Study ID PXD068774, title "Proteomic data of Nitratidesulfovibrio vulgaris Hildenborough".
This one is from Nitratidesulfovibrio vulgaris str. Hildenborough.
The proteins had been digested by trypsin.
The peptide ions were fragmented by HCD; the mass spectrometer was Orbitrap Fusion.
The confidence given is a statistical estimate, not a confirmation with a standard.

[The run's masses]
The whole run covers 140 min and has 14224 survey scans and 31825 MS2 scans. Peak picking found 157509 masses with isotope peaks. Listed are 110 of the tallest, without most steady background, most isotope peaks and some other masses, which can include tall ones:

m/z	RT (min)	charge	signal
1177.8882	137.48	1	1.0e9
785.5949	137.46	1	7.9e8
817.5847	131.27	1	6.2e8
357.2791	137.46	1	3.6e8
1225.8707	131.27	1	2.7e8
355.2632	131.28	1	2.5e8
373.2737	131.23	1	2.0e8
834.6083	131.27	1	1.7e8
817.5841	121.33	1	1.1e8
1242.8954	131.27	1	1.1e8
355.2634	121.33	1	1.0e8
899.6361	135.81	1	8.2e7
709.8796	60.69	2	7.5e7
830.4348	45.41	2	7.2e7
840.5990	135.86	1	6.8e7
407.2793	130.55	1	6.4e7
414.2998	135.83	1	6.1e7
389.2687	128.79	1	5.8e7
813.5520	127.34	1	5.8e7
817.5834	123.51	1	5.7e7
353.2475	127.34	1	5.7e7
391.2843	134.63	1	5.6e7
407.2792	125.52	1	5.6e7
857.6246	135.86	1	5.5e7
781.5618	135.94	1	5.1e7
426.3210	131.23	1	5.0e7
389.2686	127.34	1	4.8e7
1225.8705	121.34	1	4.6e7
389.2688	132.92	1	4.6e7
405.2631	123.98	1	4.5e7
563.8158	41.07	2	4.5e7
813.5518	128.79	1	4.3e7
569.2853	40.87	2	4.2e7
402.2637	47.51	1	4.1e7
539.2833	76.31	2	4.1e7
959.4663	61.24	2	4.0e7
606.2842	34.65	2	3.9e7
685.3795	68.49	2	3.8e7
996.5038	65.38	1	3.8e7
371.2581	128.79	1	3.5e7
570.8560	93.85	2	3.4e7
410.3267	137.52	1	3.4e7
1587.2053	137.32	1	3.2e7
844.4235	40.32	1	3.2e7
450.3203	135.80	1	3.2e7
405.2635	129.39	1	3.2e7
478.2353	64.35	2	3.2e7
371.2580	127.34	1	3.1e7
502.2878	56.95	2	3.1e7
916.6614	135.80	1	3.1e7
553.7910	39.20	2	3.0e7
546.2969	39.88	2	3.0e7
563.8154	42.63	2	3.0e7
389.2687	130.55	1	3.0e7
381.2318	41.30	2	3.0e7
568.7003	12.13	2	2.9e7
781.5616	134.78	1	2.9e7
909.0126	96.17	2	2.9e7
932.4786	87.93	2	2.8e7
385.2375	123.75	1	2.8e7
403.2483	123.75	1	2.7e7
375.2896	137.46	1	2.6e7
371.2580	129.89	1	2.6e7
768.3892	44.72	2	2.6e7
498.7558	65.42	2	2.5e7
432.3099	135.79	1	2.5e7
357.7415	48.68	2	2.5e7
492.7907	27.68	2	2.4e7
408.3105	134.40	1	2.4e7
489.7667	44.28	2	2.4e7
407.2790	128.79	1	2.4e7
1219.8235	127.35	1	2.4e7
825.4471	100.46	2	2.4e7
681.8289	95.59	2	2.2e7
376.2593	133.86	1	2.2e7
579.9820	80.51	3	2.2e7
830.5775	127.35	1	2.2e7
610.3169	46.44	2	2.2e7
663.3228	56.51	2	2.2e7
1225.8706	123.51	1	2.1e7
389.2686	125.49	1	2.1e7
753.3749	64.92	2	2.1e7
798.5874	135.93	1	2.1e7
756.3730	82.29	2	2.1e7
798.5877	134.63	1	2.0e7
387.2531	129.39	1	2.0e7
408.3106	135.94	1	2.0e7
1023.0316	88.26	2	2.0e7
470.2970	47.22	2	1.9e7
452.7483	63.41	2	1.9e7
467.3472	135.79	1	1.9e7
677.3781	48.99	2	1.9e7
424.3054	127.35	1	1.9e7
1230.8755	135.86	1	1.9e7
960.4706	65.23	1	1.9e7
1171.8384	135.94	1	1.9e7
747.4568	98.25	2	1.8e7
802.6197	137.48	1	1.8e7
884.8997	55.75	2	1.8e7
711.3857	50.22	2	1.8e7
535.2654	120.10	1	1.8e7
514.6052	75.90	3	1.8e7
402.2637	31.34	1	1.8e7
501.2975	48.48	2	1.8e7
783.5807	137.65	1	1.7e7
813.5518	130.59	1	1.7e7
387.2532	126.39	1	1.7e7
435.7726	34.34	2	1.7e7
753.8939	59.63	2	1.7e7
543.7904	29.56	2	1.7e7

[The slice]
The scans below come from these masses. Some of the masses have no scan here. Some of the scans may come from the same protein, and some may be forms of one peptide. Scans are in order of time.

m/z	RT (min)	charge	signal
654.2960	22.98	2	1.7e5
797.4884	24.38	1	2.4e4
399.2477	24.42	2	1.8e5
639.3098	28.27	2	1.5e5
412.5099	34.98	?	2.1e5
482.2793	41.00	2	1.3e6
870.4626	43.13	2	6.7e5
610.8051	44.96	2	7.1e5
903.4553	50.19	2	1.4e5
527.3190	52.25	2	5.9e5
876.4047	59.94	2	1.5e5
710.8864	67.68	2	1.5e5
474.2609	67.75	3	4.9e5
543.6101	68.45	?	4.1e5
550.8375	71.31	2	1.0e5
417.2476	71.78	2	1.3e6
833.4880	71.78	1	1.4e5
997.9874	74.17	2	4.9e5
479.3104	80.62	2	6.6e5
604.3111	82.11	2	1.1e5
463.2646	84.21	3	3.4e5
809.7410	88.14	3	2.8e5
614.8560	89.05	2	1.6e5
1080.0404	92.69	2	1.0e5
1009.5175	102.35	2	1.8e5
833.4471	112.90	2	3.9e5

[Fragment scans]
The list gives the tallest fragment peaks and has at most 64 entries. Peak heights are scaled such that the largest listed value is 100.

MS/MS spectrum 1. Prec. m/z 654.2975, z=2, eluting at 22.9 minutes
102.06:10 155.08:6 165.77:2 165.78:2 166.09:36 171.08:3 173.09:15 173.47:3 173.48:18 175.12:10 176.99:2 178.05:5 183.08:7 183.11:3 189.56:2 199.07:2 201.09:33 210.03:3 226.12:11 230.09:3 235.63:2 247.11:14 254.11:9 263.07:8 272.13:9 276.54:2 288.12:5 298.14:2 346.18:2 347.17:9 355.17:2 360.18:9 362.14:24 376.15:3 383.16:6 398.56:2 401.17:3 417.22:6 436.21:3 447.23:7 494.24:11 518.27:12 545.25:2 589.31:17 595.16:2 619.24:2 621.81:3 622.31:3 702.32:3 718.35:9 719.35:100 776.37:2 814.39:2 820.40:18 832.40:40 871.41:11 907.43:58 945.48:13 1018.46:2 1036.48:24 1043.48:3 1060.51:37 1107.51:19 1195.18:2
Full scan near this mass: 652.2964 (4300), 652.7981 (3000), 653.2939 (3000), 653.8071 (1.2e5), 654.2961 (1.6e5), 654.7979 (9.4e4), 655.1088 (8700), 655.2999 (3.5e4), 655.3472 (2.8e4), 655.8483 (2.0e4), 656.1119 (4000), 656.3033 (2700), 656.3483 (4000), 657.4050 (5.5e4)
Annotation:
- y1 +R, 175.12
- y3 +GD, 347.17
- y4 +F, 494.24
- y6 +PQ, 719.35
- y6²⁺, 360.18
- y7 +T, 820.40
- y8 +S, 907.43
- y9 +E, 1036.48
- y10 +A, 1107.51
- b2 +EA, 201.09
- b3 +A, 272.13
- b4 +E, 401.17
- b10, 1018.46
- y6-NH3, 702.32
- y10-H2O²⁺, 545.25
- b2-H2O, 183.08
- b3-H2O, 254.11
- b4-H2O, 383.16
- a1, 102.06
- a2, 173.09
- internal-PQ, 226.12
- internal-AES, 288.12
First choice: EAAESTPQFGDR (prob. 99%)
Likely co-fragmented peptide: VM(ox)DINEATAGNR/2 at m/z 653.81, with b2 247.11, y3 346.18, b3 362.14, y4 417.22, y5 518.27, y6 589.31, y7 718.35, y8 832.40, y9 945.48, y10 1060.51

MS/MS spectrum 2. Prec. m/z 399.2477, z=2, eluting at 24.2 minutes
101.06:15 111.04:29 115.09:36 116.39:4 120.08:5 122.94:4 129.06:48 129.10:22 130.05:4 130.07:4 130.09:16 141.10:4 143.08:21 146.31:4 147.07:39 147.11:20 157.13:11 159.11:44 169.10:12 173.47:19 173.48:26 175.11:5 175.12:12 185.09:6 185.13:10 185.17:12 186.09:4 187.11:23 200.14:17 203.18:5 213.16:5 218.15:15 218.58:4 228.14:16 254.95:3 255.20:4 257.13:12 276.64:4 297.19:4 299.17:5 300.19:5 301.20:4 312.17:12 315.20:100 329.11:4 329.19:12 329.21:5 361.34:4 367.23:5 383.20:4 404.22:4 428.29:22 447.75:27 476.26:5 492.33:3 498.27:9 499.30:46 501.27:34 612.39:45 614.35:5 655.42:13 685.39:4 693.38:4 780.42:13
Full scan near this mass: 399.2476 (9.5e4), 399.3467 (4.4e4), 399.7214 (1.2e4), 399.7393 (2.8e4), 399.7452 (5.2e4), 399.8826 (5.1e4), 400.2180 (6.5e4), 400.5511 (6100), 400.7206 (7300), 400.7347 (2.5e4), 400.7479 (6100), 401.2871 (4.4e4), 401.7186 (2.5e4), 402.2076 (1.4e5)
Annotation:
- y1 +K, 147.11
- y2 +A, 218.15
- y3 +P, 315.20
- y4 +I, 428.29
- y6 +NI, 655.42
- b2 +AA, 143.08
- b3 +N, 257.13
- y1-H2O, 129.10
- y1-NH3, 130.09
- y2-H2O, 200.14
- y3-H2O, 297.19
- a2, 115.09
- internal-ANI, 299.17
First choice: AANIIPAK (prob. 99%)

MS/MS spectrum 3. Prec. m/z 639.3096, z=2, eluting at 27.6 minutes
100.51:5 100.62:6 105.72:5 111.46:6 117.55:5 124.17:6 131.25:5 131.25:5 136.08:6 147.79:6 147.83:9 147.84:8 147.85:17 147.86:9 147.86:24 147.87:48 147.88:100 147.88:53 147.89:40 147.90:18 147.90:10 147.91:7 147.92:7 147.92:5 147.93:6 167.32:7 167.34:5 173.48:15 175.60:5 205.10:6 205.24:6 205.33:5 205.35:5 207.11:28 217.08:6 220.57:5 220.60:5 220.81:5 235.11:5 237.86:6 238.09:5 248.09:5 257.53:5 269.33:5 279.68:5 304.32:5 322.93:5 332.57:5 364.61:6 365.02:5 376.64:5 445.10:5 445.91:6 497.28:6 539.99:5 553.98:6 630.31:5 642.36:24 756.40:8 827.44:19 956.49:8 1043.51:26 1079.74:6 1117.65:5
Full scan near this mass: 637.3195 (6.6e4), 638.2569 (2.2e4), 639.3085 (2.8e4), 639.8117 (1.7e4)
Annotation:
- y6, 642.36
- y7 +N, 756.40
- y8 +A, 827.44
- y9 +E, 956.49
- y10 +S, 1043.51
- b2 +AY, 235.11
- a2, 207.11
- precursor-H2O²⁺, 630.31
- Imm-Y, 136.08
First choice: AYSEANPGDVVR (prob. 90%)

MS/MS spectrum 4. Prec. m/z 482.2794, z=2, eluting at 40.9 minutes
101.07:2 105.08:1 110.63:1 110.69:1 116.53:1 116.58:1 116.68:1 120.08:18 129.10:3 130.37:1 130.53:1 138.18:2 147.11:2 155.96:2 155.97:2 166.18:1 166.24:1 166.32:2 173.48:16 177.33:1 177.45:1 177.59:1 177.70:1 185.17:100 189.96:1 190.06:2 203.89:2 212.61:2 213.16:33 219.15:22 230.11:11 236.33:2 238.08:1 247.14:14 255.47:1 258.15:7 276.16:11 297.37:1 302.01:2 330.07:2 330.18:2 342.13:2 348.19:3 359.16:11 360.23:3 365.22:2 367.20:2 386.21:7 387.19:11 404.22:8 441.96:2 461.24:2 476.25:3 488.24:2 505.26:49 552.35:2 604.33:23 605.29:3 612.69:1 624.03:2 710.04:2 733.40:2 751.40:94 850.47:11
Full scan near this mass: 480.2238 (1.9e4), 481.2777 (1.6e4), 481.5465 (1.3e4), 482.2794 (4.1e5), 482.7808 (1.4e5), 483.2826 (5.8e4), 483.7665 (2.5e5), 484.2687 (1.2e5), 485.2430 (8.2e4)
Annotation:
- y1 +K, 147.11
- y2 +E, 276.16
- y3 +Q, 404.22
- y4 +T, 505.26
- y5 +V, 604.33
- y6 +F, 751.40
- y7 +V, 850.47
- b2 +LV, 213.16
- b3 +F, 360.23
- y1-H2O, 129.10
- y2-H2O, 258.15
- y3-H2O, 386.21
- y3-NH3, 387.19
- y4-NH3, 488.24
- y6-H2O, 733.40
- y6-H2O²⁺, 367.20
- a2, 185.17
- internal-VF-CO, 219.15
- internal-TQ, 230.11
- internal-VF, 247.14
- internal-FVT-H2O, 330.18
- internal-FVT, 348.19
- internal-TQE, 359.16
- internal-FVTQ, 476.25
- Imm-Q, 101.07
- Imm-F, 120.08
First choice: LVFVTQEK (prob. 99%)

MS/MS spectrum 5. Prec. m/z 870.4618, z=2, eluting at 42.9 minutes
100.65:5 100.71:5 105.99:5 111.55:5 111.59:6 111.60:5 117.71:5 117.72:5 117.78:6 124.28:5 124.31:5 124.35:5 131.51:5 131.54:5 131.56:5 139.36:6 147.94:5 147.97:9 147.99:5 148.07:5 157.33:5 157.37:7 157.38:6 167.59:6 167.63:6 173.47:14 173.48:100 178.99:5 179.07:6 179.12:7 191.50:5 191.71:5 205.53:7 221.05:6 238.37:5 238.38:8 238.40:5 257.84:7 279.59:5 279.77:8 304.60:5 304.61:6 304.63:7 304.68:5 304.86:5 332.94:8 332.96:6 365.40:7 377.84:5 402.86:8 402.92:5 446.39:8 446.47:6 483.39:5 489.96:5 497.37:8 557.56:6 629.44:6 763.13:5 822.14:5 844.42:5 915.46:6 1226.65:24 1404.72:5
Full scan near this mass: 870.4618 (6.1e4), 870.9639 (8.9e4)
Annotation:
- y9, 844.42
- y10 +A, 915.46
- y13 +PTL, 1226.65
First choice: SVVVEPTLAGGPDTAQAK (prob. 60%)

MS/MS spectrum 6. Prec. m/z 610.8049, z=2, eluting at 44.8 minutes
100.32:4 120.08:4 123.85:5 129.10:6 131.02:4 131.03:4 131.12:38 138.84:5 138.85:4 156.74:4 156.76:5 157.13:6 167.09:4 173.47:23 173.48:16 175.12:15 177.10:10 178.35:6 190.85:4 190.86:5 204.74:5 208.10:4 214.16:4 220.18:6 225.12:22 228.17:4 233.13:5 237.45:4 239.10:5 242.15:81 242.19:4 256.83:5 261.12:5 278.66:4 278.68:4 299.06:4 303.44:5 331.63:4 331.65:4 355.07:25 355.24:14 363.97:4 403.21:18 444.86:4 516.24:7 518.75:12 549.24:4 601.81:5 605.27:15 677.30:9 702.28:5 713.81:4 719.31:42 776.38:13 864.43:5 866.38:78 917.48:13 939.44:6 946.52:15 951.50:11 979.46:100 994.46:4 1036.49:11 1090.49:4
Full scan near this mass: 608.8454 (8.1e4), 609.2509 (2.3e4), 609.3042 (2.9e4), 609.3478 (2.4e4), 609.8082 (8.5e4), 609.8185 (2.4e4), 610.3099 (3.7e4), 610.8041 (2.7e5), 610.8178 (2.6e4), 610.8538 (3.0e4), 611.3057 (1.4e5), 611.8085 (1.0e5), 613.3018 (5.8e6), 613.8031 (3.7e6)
Annotation:
- y1 +R, 175.12
- y3 +NN, 403.21
- y5 +SD, 605.27
- y6 +N, 719.31
- y7 +F, 866.38
- y8 +I, 979.46
- b2 +LQ, 242.15
- b3 +I, 355.24
- y6-NH3, 702.28
- y9-NH3, 1090.49
- b2-NH3, 225.12
- a2, 214.16
- Imm-F, 120.08
First choice: LQIFNSDNNR (prob. 99%)

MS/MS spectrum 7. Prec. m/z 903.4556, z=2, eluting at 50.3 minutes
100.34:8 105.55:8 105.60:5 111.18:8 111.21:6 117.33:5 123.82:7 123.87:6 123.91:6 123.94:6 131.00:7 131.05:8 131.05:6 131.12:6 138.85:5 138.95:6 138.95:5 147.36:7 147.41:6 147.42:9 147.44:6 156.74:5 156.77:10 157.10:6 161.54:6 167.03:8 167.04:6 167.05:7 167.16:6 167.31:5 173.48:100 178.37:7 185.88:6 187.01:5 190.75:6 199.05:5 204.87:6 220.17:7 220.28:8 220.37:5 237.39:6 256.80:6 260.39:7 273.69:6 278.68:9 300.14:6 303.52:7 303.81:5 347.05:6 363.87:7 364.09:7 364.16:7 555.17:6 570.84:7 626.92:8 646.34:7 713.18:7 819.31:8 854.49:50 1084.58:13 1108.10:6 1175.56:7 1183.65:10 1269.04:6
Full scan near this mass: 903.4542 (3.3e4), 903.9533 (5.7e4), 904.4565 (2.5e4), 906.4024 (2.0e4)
Annotation:
- y9, 854.49
- y11 +TE, 1084.58
- y12 +V, 1183.65
First choice: GTYTAEVTEPGLAGVQGR (prob. 60%)

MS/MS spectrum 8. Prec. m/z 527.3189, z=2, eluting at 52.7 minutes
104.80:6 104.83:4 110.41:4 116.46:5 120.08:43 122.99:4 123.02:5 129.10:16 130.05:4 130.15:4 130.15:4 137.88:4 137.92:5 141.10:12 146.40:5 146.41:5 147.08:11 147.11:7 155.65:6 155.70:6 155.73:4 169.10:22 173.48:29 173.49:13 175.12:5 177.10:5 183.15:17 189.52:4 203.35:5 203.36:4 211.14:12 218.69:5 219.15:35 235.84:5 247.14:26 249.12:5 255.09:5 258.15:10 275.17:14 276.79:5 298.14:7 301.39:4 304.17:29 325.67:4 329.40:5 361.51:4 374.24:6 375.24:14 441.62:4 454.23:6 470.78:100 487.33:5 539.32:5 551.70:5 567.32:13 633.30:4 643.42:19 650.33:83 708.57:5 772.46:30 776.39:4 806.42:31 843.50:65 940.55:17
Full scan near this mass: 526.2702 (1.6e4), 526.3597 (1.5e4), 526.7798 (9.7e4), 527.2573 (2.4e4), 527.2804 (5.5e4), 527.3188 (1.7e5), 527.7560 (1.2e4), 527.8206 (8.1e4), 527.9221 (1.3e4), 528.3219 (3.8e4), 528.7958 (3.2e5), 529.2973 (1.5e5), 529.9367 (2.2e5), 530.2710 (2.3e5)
Annotation:
- y1 +K, 147.11
- y2 +Q, 275.17
- y3 +V, 374.24
- y4 +L, 487.33
- y6 +GV, 643.42
- y7 +E, 772.46
- y8 +A, 843.50
- y9 +P, 940.55
- y9²⁺, 470.78
- b2 +LP, 211.14
- b6, 567.32
- y1-H2O, 129.10
- y2-NH3, 258.15
- a2, 183.15
- a6, 539.32
- internal-PAE, 298.14
- internal-PAEGV, 454.23
First choice: LPAEGVLVQK (prob. 99%)

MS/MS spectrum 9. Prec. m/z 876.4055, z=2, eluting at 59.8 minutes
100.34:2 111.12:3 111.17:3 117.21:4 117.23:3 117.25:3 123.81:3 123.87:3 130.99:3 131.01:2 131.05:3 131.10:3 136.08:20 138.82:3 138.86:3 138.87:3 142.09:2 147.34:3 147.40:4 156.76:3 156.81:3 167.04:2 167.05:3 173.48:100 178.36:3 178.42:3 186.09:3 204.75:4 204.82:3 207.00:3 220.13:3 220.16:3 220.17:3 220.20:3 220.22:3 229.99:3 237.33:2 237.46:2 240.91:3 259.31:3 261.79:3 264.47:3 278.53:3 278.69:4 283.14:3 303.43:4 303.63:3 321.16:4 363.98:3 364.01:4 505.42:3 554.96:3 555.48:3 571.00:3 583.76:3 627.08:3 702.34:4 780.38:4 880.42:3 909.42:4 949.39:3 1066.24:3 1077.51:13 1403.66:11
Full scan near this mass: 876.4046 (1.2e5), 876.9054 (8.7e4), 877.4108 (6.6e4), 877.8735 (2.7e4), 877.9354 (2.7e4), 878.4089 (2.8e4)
Annotation:
- y6, 780.38
- y7 +E, 909.42
- y9 +PA, 1077.51
- y13, 1403.66
- y13²⁺, 702.34
- b3 +GGA, 186.09
- Imm-Y, 136.08
First choice: GGAYPAGTPAEGWDFQK (prob. 90%)

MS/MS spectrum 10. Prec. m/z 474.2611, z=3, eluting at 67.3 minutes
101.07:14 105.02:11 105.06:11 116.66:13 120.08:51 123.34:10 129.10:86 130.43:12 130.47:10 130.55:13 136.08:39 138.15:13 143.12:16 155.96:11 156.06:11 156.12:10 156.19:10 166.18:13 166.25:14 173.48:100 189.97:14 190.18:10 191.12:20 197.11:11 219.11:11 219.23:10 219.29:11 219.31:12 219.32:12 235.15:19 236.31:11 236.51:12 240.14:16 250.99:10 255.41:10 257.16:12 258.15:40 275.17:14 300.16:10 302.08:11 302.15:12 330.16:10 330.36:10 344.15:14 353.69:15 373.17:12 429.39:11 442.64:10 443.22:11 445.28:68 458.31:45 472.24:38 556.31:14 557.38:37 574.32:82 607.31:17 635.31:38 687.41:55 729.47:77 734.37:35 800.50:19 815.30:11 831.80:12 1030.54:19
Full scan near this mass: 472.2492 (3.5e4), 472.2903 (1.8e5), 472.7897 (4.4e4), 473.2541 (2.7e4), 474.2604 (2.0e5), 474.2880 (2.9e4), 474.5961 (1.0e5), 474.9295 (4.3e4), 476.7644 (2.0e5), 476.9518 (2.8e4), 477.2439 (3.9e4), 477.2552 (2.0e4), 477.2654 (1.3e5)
Annotation:
- y2 +QK, 275.17
- y4 +GL, 445.28
- y5 +E, 574.32
- y6 +I, 687.41
- y9 +EDV, 1030.54
- b5, 635.31
- b6 +V, 734.37
- y1-H2O, 129.10
- y2-H2O, 257.16
- y2-NH3, 258.15
- y5-H2O, 556.31
- a2, 235.15
- a5, 607.31
- internal-IEG, 300.16
- internal-EDV, 344.15
- internal-KED, 373.17
- internal-KEDV, 472.24
- Imm-Q, 101.07
- Imm-Y, 136.08
First choice: VYKEDVIEGLQK (prob. 99%)

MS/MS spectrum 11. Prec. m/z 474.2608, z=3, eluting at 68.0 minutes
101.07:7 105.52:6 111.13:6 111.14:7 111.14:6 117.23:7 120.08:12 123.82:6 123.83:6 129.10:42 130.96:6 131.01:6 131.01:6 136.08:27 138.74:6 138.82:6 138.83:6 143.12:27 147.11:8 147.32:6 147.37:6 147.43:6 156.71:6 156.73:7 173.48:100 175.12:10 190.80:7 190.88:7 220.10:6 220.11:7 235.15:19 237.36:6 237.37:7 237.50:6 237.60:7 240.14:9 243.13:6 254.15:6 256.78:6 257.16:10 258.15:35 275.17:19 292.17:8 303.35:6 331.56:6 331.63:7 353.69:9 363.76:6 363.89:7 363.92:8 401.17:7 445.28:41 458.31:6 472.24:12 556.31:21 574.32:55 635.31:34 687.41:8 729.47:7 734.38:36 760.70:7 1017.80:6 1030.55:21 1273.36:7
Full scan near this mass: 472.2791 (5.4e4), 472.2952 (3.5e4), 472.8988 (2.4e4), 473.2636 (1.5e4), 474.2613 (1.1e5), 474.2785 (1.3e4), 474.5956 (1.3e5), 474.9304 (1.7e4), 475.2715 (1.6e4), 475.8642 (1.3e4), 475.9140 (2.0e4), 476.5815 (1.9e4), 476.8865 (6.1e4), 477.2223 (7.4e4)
Same precursor as scan 10. Shared peaks include scan 10's b5, b6, y2, y4, y5, y6 and y9.
Annotation:
- y1 +K, 147.11
- y2 +Q, 275.17
- y4 +GL, 445.28
- y5 +E, 574.32
- y6 +I, 687.41
- y9 +EDV, 1030.55
- b5, 635.31
- b6 +V, 734.38
- y1-H2O, 129.10
- y2-H2O, 257.16
- y2-NH3, 258.15
- y5-H2O, 556.31
- a2, 235.15
- internal-KEDV, 472.24
- Imm-Q, 101.07
- Imm-Y, 136.08
First choice: VYKEDVIEGLQK (prob. 99%)

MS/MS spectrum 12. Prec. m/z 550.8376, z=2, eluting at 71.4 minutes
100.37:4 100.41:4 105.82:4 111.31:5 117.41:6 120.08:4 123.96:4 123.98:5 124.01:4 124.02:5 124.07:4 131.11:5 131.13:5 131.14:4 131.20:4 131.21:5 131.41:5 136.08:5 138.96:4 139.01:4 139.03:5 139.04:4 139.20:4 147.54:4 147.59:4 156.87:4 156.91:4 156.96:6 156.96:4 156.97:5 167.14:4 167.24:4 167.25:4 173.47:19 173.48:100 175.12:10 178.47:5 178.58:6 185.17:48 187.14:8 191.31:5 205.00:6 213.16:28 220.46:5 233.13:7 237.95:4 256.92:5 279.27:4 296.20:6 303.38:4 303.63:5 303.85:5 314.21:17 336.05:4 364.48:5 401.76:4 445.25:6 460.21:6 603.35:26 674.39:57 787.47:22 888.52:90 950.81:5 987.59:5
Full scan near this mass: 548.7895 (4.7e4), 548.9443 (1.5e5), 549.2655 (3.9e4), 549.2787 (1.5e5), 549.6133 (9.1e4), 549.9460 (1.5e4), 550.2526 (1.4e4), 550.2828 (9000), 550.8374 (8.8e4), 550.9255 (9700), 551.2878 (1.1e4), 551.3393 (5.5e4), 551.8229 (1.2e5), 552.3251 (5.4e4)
Annotation:
- y1 +R, 175.12
- y5, 603.35
- y6 +A, 674.39
- y7 +L, 787.47
- y8 +T, 888.52
- y9 +V, 987.59
- b2 +LV, 213.16
- b3 +T, 314.21
- b3-H2O, 296.20
- a2, 185.17
First choice: LVTLASIVER (prob. 99%)

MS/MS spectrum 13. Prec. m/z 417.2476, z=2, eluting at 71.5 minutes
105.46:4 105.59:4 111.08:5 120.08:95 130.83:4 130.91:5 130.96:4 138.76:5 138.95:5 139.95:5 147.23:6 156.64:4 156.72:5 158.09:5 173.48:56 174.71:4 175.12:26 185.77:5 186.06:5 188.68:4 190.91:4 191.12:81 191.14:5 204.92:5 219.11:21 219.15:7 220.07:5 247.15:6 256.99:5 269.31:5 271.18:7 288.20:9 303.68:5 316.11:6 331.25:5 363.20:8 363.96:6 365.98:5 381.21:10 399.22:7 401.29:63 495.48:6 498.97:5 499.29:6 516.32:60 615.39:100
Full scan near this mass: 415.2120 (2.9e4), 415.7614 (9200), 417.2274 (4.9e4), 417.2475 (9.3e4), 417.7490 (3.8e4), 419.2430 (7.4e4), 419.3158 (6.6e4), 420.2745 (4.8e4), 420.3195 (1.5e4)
Annotation:
- y1 +R, 175.12
- y2 +L, 288.20
- y3 +L, 401.29
- y4 +D, 516.32
- y5 +V, 615.39
- b2 +AF, 219.11
- y1-NH3, 158.09
- y2-NH3, 271.18
- y4-NH3, 499.29
- a2, 191.12
- internal-FV-CO, 219.15
- internal-FV, 247.15
- Imm-F, 120.08
First choice: AFVDLLR (prob. 99%)

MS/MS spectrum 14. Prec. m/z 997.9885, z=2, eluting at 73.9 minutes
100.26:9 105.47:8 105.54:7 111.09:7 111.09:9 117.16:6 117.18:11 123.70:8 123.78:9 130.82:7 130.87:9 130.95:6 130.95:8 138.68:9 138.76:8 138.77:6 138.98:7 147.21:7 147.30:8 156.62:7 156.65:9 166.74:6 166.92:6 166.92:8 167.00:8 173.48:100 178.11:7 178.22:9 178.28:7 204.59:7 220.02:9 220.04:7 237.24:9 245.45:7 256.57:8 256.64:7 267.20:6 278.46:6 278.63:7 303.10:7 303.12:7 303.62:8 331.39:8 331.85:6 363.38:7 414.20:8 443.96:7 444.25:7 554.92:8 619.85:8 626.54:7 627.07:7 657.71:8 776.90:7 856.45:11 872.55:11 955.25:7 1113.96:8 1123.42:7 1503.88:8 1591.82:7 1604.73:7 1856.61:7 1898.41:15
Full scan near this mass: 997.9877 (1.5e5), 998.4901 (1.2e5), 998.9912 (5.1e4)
Annotation:
- y8, 872.55
- y11²⁺ +HND, 619.85
- y16²⁺, 856.45
- b11, 1123.42
First choice: (pyro)-QGDTSGEVHNDPTLSLLTK (prob. 60%)

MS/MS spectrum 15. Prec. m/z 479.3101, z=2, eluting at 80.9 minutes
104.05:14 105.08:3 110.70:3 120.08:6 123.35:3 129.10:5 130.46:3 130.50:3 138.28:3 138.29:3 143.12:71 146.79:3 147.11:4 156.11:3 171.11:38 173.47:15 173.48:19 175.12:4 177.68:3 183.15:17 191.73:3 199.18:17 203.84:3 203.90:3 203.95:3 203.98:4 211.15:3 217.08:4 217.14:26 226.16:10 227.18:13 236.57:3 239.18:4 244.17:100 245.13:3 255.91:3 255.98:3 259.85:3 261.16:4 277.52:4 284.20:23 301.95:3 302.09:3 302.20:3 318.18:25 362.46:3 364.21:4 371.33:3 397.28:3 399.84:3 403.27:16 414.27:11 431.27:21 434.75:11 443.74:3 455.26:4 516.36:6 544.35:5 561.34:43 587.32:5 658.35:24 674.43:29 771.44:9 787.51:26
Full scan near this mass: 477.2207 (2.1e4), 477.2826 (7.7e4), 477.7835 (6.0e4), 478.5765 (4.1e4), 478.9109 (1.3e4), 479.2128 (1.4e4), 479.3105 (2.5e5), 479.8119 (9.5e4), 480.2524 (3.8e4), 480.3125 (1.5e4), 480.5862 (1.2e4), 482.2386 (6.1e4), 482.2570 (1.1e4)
Annotation:
- y1 +K, 147.11
- y2 +P, 244.17
- y4 +GI, 414.27
- y5 +F, 561.34
- y6 +L, 674.43
- y7 +I, 787.51
- b2 +AV, 171.11
- b3 +I, 284.20
- b4 +L, 397.28
- b5 +F, 544.35
- y1-H2O, 129.10
- y2-H2O, 226.16
- a2, 143.12
- a5, 516.36
- internal-IP-CO, 183.15
- internal-IL-CO, 199.18
- internal-IP, 211.15
- internal-IL, 227.18
- internal-LF, 261.16
- internal-LFG, 318.18
- internal-ILFG, 431.27
- Imm-F, 120.08
First choice: AVILFGIPK (prob. 99%)

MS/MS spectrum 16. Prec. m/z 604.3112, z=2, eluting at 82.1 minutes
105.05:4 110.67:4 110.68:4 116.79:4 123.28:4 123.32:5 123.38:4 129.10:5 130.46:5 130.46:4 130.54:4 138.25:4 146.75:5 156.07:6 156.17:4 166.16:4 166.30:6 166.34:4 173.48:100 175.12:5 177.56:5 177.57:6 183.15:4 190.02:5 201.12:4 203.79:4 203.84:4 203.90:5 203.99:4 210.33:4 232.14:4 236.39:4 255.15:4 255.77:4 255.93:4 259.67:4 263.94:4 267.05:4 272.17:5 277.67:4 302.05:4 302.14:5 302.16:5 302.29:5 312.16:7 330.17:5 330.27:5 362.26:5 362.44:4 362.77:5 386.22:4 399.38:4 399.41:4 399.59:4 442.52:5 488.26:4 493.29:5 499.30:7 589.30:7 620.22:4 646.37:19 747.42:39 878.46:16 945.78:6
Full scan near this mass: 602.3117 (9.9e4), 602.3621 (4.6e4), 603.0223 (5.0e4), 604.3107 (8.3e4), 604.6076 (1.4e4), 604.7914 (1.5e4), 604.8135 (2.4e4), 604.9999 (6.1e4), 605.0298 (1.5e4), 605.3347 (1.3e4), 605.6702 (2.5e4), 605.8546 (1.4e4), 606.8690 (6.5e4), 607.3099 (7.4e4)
Annotation:
- y1 +R, 175.12
- y2 +P, 272.17
- y3 +N, 386.22
- y4 +I, 499.30
- y5 +F, 646.37
- y6 +T, 747.42
- y7 +M, 878.46
- b3 +ESL, 330.17
- y2-NH3, 255.15
- b3-H2O, 312.16
First choice: ESLMTFINPR (prob. 99%)

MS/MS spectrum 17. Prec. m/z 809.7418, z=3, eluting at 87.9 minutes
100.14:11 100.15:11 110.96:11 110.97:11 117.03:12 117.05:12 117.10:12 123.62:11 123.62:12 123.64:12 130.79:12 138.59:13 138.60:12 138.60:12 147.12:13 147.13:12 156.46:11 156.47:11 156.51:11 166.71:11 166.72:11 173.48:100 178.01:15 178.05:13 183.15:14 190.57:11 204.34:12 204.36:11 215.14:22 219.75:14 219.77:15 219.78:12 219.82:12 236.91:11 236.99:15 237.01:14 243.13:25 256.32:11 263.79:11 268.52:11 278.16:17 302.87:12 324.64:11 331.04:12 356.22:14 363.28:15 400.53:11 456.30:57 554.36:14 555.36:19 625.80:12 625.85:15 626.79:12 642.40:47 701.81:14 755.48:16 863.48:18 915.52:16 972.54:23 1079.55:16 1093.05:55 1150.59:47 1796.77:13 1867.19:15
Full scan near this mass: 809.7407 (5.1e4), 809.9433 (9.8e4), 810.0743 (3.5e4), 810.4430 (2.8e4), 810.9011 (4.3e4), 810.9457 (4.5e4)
Annotation:
- y4, 456.30
- y5 +V, 555.36
- y6 +S, 642.40
- y7 +L, 755.48
- y8 +C(cam), 915.52
- y9 +G, 972.54
- y20²⁺, 1093.05
- b2 +LE, 243.13
- a2, 215.14
First choice: LEPLGDEKVESEEGC(cam)LSVPALR (prob. 90%)
Likely co-fragmented peptide: LELIASENFVSAAVR/2 at m/z 809.94, with b3 356.22, y8 863.48, y10 1079.55, y11 1150.59

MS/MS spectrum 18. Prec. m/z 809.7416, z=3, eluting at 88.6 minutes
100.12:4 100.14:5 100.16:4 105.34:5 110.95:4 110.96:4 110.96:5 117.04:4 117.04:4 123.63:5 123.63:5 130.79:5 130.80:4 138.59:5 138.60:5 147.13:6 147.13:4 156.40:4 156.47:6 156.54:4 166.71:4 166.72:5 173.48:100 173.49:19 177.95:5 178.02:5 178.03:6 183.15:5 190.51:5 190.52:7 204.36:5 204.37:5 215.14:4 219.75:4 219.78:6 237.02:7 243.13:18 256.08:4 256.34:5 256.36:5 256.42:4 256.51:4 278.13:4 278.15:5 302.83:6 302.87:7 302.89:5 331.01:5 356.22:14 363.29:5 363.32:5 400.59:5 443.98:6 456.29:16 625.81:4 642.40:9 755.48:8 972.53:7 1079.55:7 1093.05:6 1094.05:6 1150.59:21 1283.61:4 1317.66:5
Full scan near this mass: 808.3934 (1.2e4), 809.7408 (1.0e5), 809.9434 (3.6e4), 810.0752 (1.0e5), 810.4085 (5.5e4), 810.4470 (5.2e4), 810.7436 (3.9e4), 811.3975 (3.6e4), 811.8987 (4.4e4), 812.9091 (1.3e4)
Same precursor as scan 17. Shared peaks include scan 17's b2, y4, y6, y7, y9 and y20²⁺.
Annotation:
- y4, 456.29
- y6 +SV, 642.40
- y7 +L, 755.48
- y9 +GC(cam), 972.53
- y12 +SEE, 1317.66
- y20²⁺, 1093.05
- b2 +LE, 243.13
- a2, 215.14
First choice: LEPLGDEKVESEEGC(cam)LSVPALR (prob. 90%)

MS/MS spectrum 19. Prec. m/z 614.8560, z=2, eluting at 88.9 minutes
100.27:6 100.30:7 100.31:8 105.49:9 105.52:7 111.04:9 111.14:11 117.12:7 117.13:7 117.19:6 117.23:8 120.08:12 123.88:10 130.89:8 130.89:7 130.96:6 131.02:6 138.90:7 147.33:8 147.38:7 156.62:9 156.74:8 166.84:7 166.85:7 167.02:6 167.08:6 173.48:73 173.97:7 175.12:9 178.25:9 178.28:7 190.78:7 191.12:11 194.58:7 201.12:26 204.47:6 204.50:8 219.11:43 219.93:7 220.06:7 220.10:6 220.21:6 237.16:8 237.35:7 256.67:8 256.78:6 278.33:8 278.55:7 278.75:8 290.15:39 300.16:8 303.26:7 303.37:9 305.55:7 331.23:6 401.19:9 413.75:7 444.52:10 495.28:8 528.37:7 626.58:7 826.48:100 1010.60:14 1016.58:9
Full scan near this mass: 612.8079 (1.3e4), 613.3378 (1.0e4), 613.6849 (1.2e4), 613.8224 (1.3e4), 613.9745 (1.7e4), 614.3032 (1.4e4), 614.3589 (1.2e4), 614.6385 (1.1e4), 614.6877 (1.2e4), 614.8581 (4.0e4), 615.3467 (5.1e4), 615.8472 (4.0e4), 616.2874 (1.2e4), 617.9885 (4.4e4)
Annotation:
- y1 +R, 175.12
- y7²⁺, 413.75
- y9 +AL, 1010.60
- b2 +FA, 219.11
- b3 +A, 290.15
- b8, 826.48
- a2, 191.12
- Imm-F, 120.08
First choice: FAALPNLVLDR (prob. 95%)

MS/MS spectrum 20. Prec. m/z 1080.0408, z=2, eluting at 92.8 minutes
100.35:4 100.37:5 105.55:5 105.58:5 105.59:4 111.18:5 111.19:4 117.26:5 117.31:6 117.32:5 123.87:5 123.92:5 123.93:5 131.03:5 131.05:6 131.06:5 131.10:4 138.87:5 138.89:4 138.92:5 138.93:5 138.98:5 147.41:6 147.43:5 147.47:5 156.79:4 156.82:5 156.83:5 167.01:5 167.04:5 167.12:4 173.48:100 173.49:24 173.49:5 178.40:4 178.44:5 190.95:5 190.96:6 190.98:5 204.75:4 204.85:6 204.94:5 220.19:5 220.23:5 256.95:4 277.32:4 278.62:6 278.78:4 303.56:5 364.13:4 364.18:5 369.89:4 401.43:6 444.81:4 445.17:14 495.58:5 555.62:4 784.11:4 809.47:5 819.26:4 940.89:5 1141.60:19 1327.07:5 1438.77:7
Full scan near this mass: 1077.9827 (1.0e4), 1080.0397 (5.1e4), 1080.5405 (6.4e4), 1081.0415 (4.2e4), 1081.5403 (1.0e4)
Annotation:
- y11, 1141.60
- y14 +PLS, 1438.77
- b3 +YLS, 364.18
First choice: YLSGQGDPLSPAQEAAWAAVK (prob. 60%)

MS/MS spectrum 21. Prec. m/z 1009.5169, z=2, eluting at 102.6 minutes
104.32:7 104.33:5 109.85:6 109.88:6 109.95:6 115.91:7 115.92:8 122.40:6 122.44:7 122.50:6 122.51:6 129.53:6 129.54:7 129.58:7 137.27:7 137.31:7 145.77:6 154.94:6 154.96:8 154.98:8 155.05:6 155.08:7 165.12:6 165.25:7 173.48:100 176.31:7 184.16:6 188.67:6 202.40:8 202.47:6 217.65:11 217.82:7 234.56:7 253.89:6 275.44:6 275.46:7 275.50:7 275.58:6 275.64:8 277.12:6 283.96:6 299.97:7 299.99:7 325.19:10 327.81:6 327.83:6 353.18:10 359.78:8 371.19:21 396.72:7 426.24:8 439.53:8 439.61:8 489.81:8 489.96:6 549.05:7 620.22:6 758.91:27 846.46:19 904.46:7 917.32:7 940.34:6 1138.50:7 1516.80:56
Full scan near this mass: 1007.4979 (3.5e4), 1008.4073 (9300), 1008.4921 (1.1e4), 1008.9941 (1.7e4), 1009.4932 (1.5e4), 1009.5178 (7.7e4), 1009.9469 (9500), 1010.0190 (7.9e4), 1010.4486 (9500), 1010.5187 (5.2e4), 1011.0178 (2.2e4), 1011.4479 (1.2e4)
Annotation:
- y7, 846.46
- y13, 1516.80
- y13²⁺, 758.91
- b4, 371.19
- b4-H2O, 353.18
First choice: EIGAMPGQFQLSLQELEK (prob. 60%)

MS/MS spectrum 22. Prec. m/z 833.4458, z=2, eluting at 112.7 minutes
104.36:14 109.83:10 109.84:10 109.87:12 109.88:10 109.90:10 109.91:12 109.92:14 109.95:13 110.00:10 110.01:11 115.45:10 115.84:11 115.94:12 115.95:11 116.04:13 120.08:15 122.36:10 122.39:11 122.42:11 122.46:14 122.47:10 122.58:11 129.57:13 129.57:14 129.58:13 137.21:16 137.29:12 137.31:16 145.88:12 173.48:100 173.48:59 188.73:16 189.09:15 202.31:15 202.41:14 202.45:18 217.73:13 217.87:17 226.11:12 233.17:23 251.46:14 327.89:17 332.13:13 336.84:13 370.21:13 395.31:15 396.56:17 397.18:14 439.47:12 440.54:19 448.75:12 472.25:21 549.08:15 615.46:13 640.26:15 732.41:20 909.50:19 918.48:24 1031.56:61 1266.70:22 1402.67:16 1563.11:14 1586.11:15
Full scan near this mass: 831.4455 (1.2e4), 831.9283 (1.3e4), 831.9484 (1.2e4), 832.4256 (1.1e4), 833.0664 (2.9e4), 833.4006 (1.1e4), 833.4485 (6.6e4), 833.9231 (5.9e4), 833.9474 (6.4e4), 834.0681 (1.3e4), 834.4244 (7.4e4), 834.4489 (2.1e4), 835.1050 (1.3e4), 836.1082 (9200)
Annotation:
- y4, 472.25
- y6 +LF, 732.41
- y8 +AD, 918.48
- y9 +L, 1031.56
- a2, 233.17
- Imm-F, 120.08
First choice: LFSSTVLADLFPAER (prob. 90%)

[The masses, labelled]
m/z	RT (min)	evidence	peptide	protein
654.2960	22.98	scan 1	EAAESTPQFGDR	hemB
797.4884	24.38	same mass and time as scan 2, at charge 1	AANIIPAK	dnaN
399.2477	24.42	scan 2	AANIIPAK	dnaN
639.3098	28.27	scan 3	AYSEANPGDVVR	azoR
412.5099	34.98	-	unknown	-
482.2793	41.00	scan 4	LVFVTQEK	Pancreas/duodenum homeobox protein 1 (Q72BE4)
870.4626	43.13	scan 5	SVVVEPTLAGGPDTAQAK (uncertain)	azoR, if the peptide is right
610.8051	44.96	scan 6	LQIFNSDNNR	dnaN
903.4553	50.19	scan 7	GTYTAEVTEPGLAGVQGR (uncertain)	dnaN, if the peptide is right
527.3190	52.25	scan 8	LPAEGVLVQK	dnaN
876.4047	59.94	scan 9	GGAYPAGTPAEGWDFQK	azoR
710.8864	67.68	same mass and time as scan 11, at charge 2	VYKEDVIEGLQK	dnaN
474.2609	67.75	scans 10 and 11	VYKEDVIEGLQK	dnaN
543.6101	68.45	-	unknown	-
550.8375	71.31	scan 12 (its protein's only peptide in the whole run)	LVTLASIVER	mltG (rests on one peptide)
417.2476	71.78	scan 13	AFVDLLR	dnaN
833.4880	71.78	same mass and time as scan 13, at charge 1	AFVDLLR	dnaN
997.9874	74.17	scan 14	(pyro)-QGDTSGEVHNDPTLSLLTK (uncertain)	hemB, if the peptide is right
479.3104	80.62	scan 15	AVILFGIPK	hemB
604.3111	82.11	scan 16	ESLMTFINPR	def
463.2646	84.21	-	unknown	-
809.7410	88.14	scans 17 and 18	LEPLGDEKVESEEGC(cam)LSVPALR	def
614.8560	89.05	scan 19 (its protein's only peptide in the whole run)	FAALPNLVLDR	lpxB (rests on one peptide)
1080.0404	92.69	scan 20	YLSGQGDPLSPAQEAAWAAVK (uncertain)	azoR, if the peptide is right
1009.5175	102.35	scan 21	EIGAMPGQFQLSLQELEK (uncertain)	hemB, if the peptide is right
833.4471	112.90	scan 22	LFSSTVLADLFPAER	Pancreas/duodenum homeobox protein 1 (Q72BE4)

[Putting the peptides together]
- Scans 1 and 15: 2 peptides of Delta-aminolevulinic acid dehydratase (hemB, Q72DS3). These scans cover residues 76-84 and 211-222 of its 330 residues. Scans 14 and 21 may belong here too.
- Scans 2, 6, 8, 10, 11 and 13: 5 peptides of Beta sliding clamp (dnaN, Q72G58). These scans cover residues 5-24, 73-79, 192-201 and 277-286 of its 384 residues. Scan 7 may belong here too.
- Scans 3 and 9: 2 peptides of FMN-dependent NADH:quinone oxidoreductase (azoR, Q728Q5). These scans cover residues 28-39 and 144-160 of its 209 residues. Scans 5 and 20 may belong here too.
- Scans 4 and 22: 2 peptides of Pancreas/duodenum homeobox protein 1 (DVU_1692, Q72BE4). These scans cover residues 9-23 and 44-51 of its 131 residues.
- Scans 16, 17 and 18: 2 peptides of Peptide deformylase (def, Q725Q8). These scans cover residues 69-100 of its 171 residues.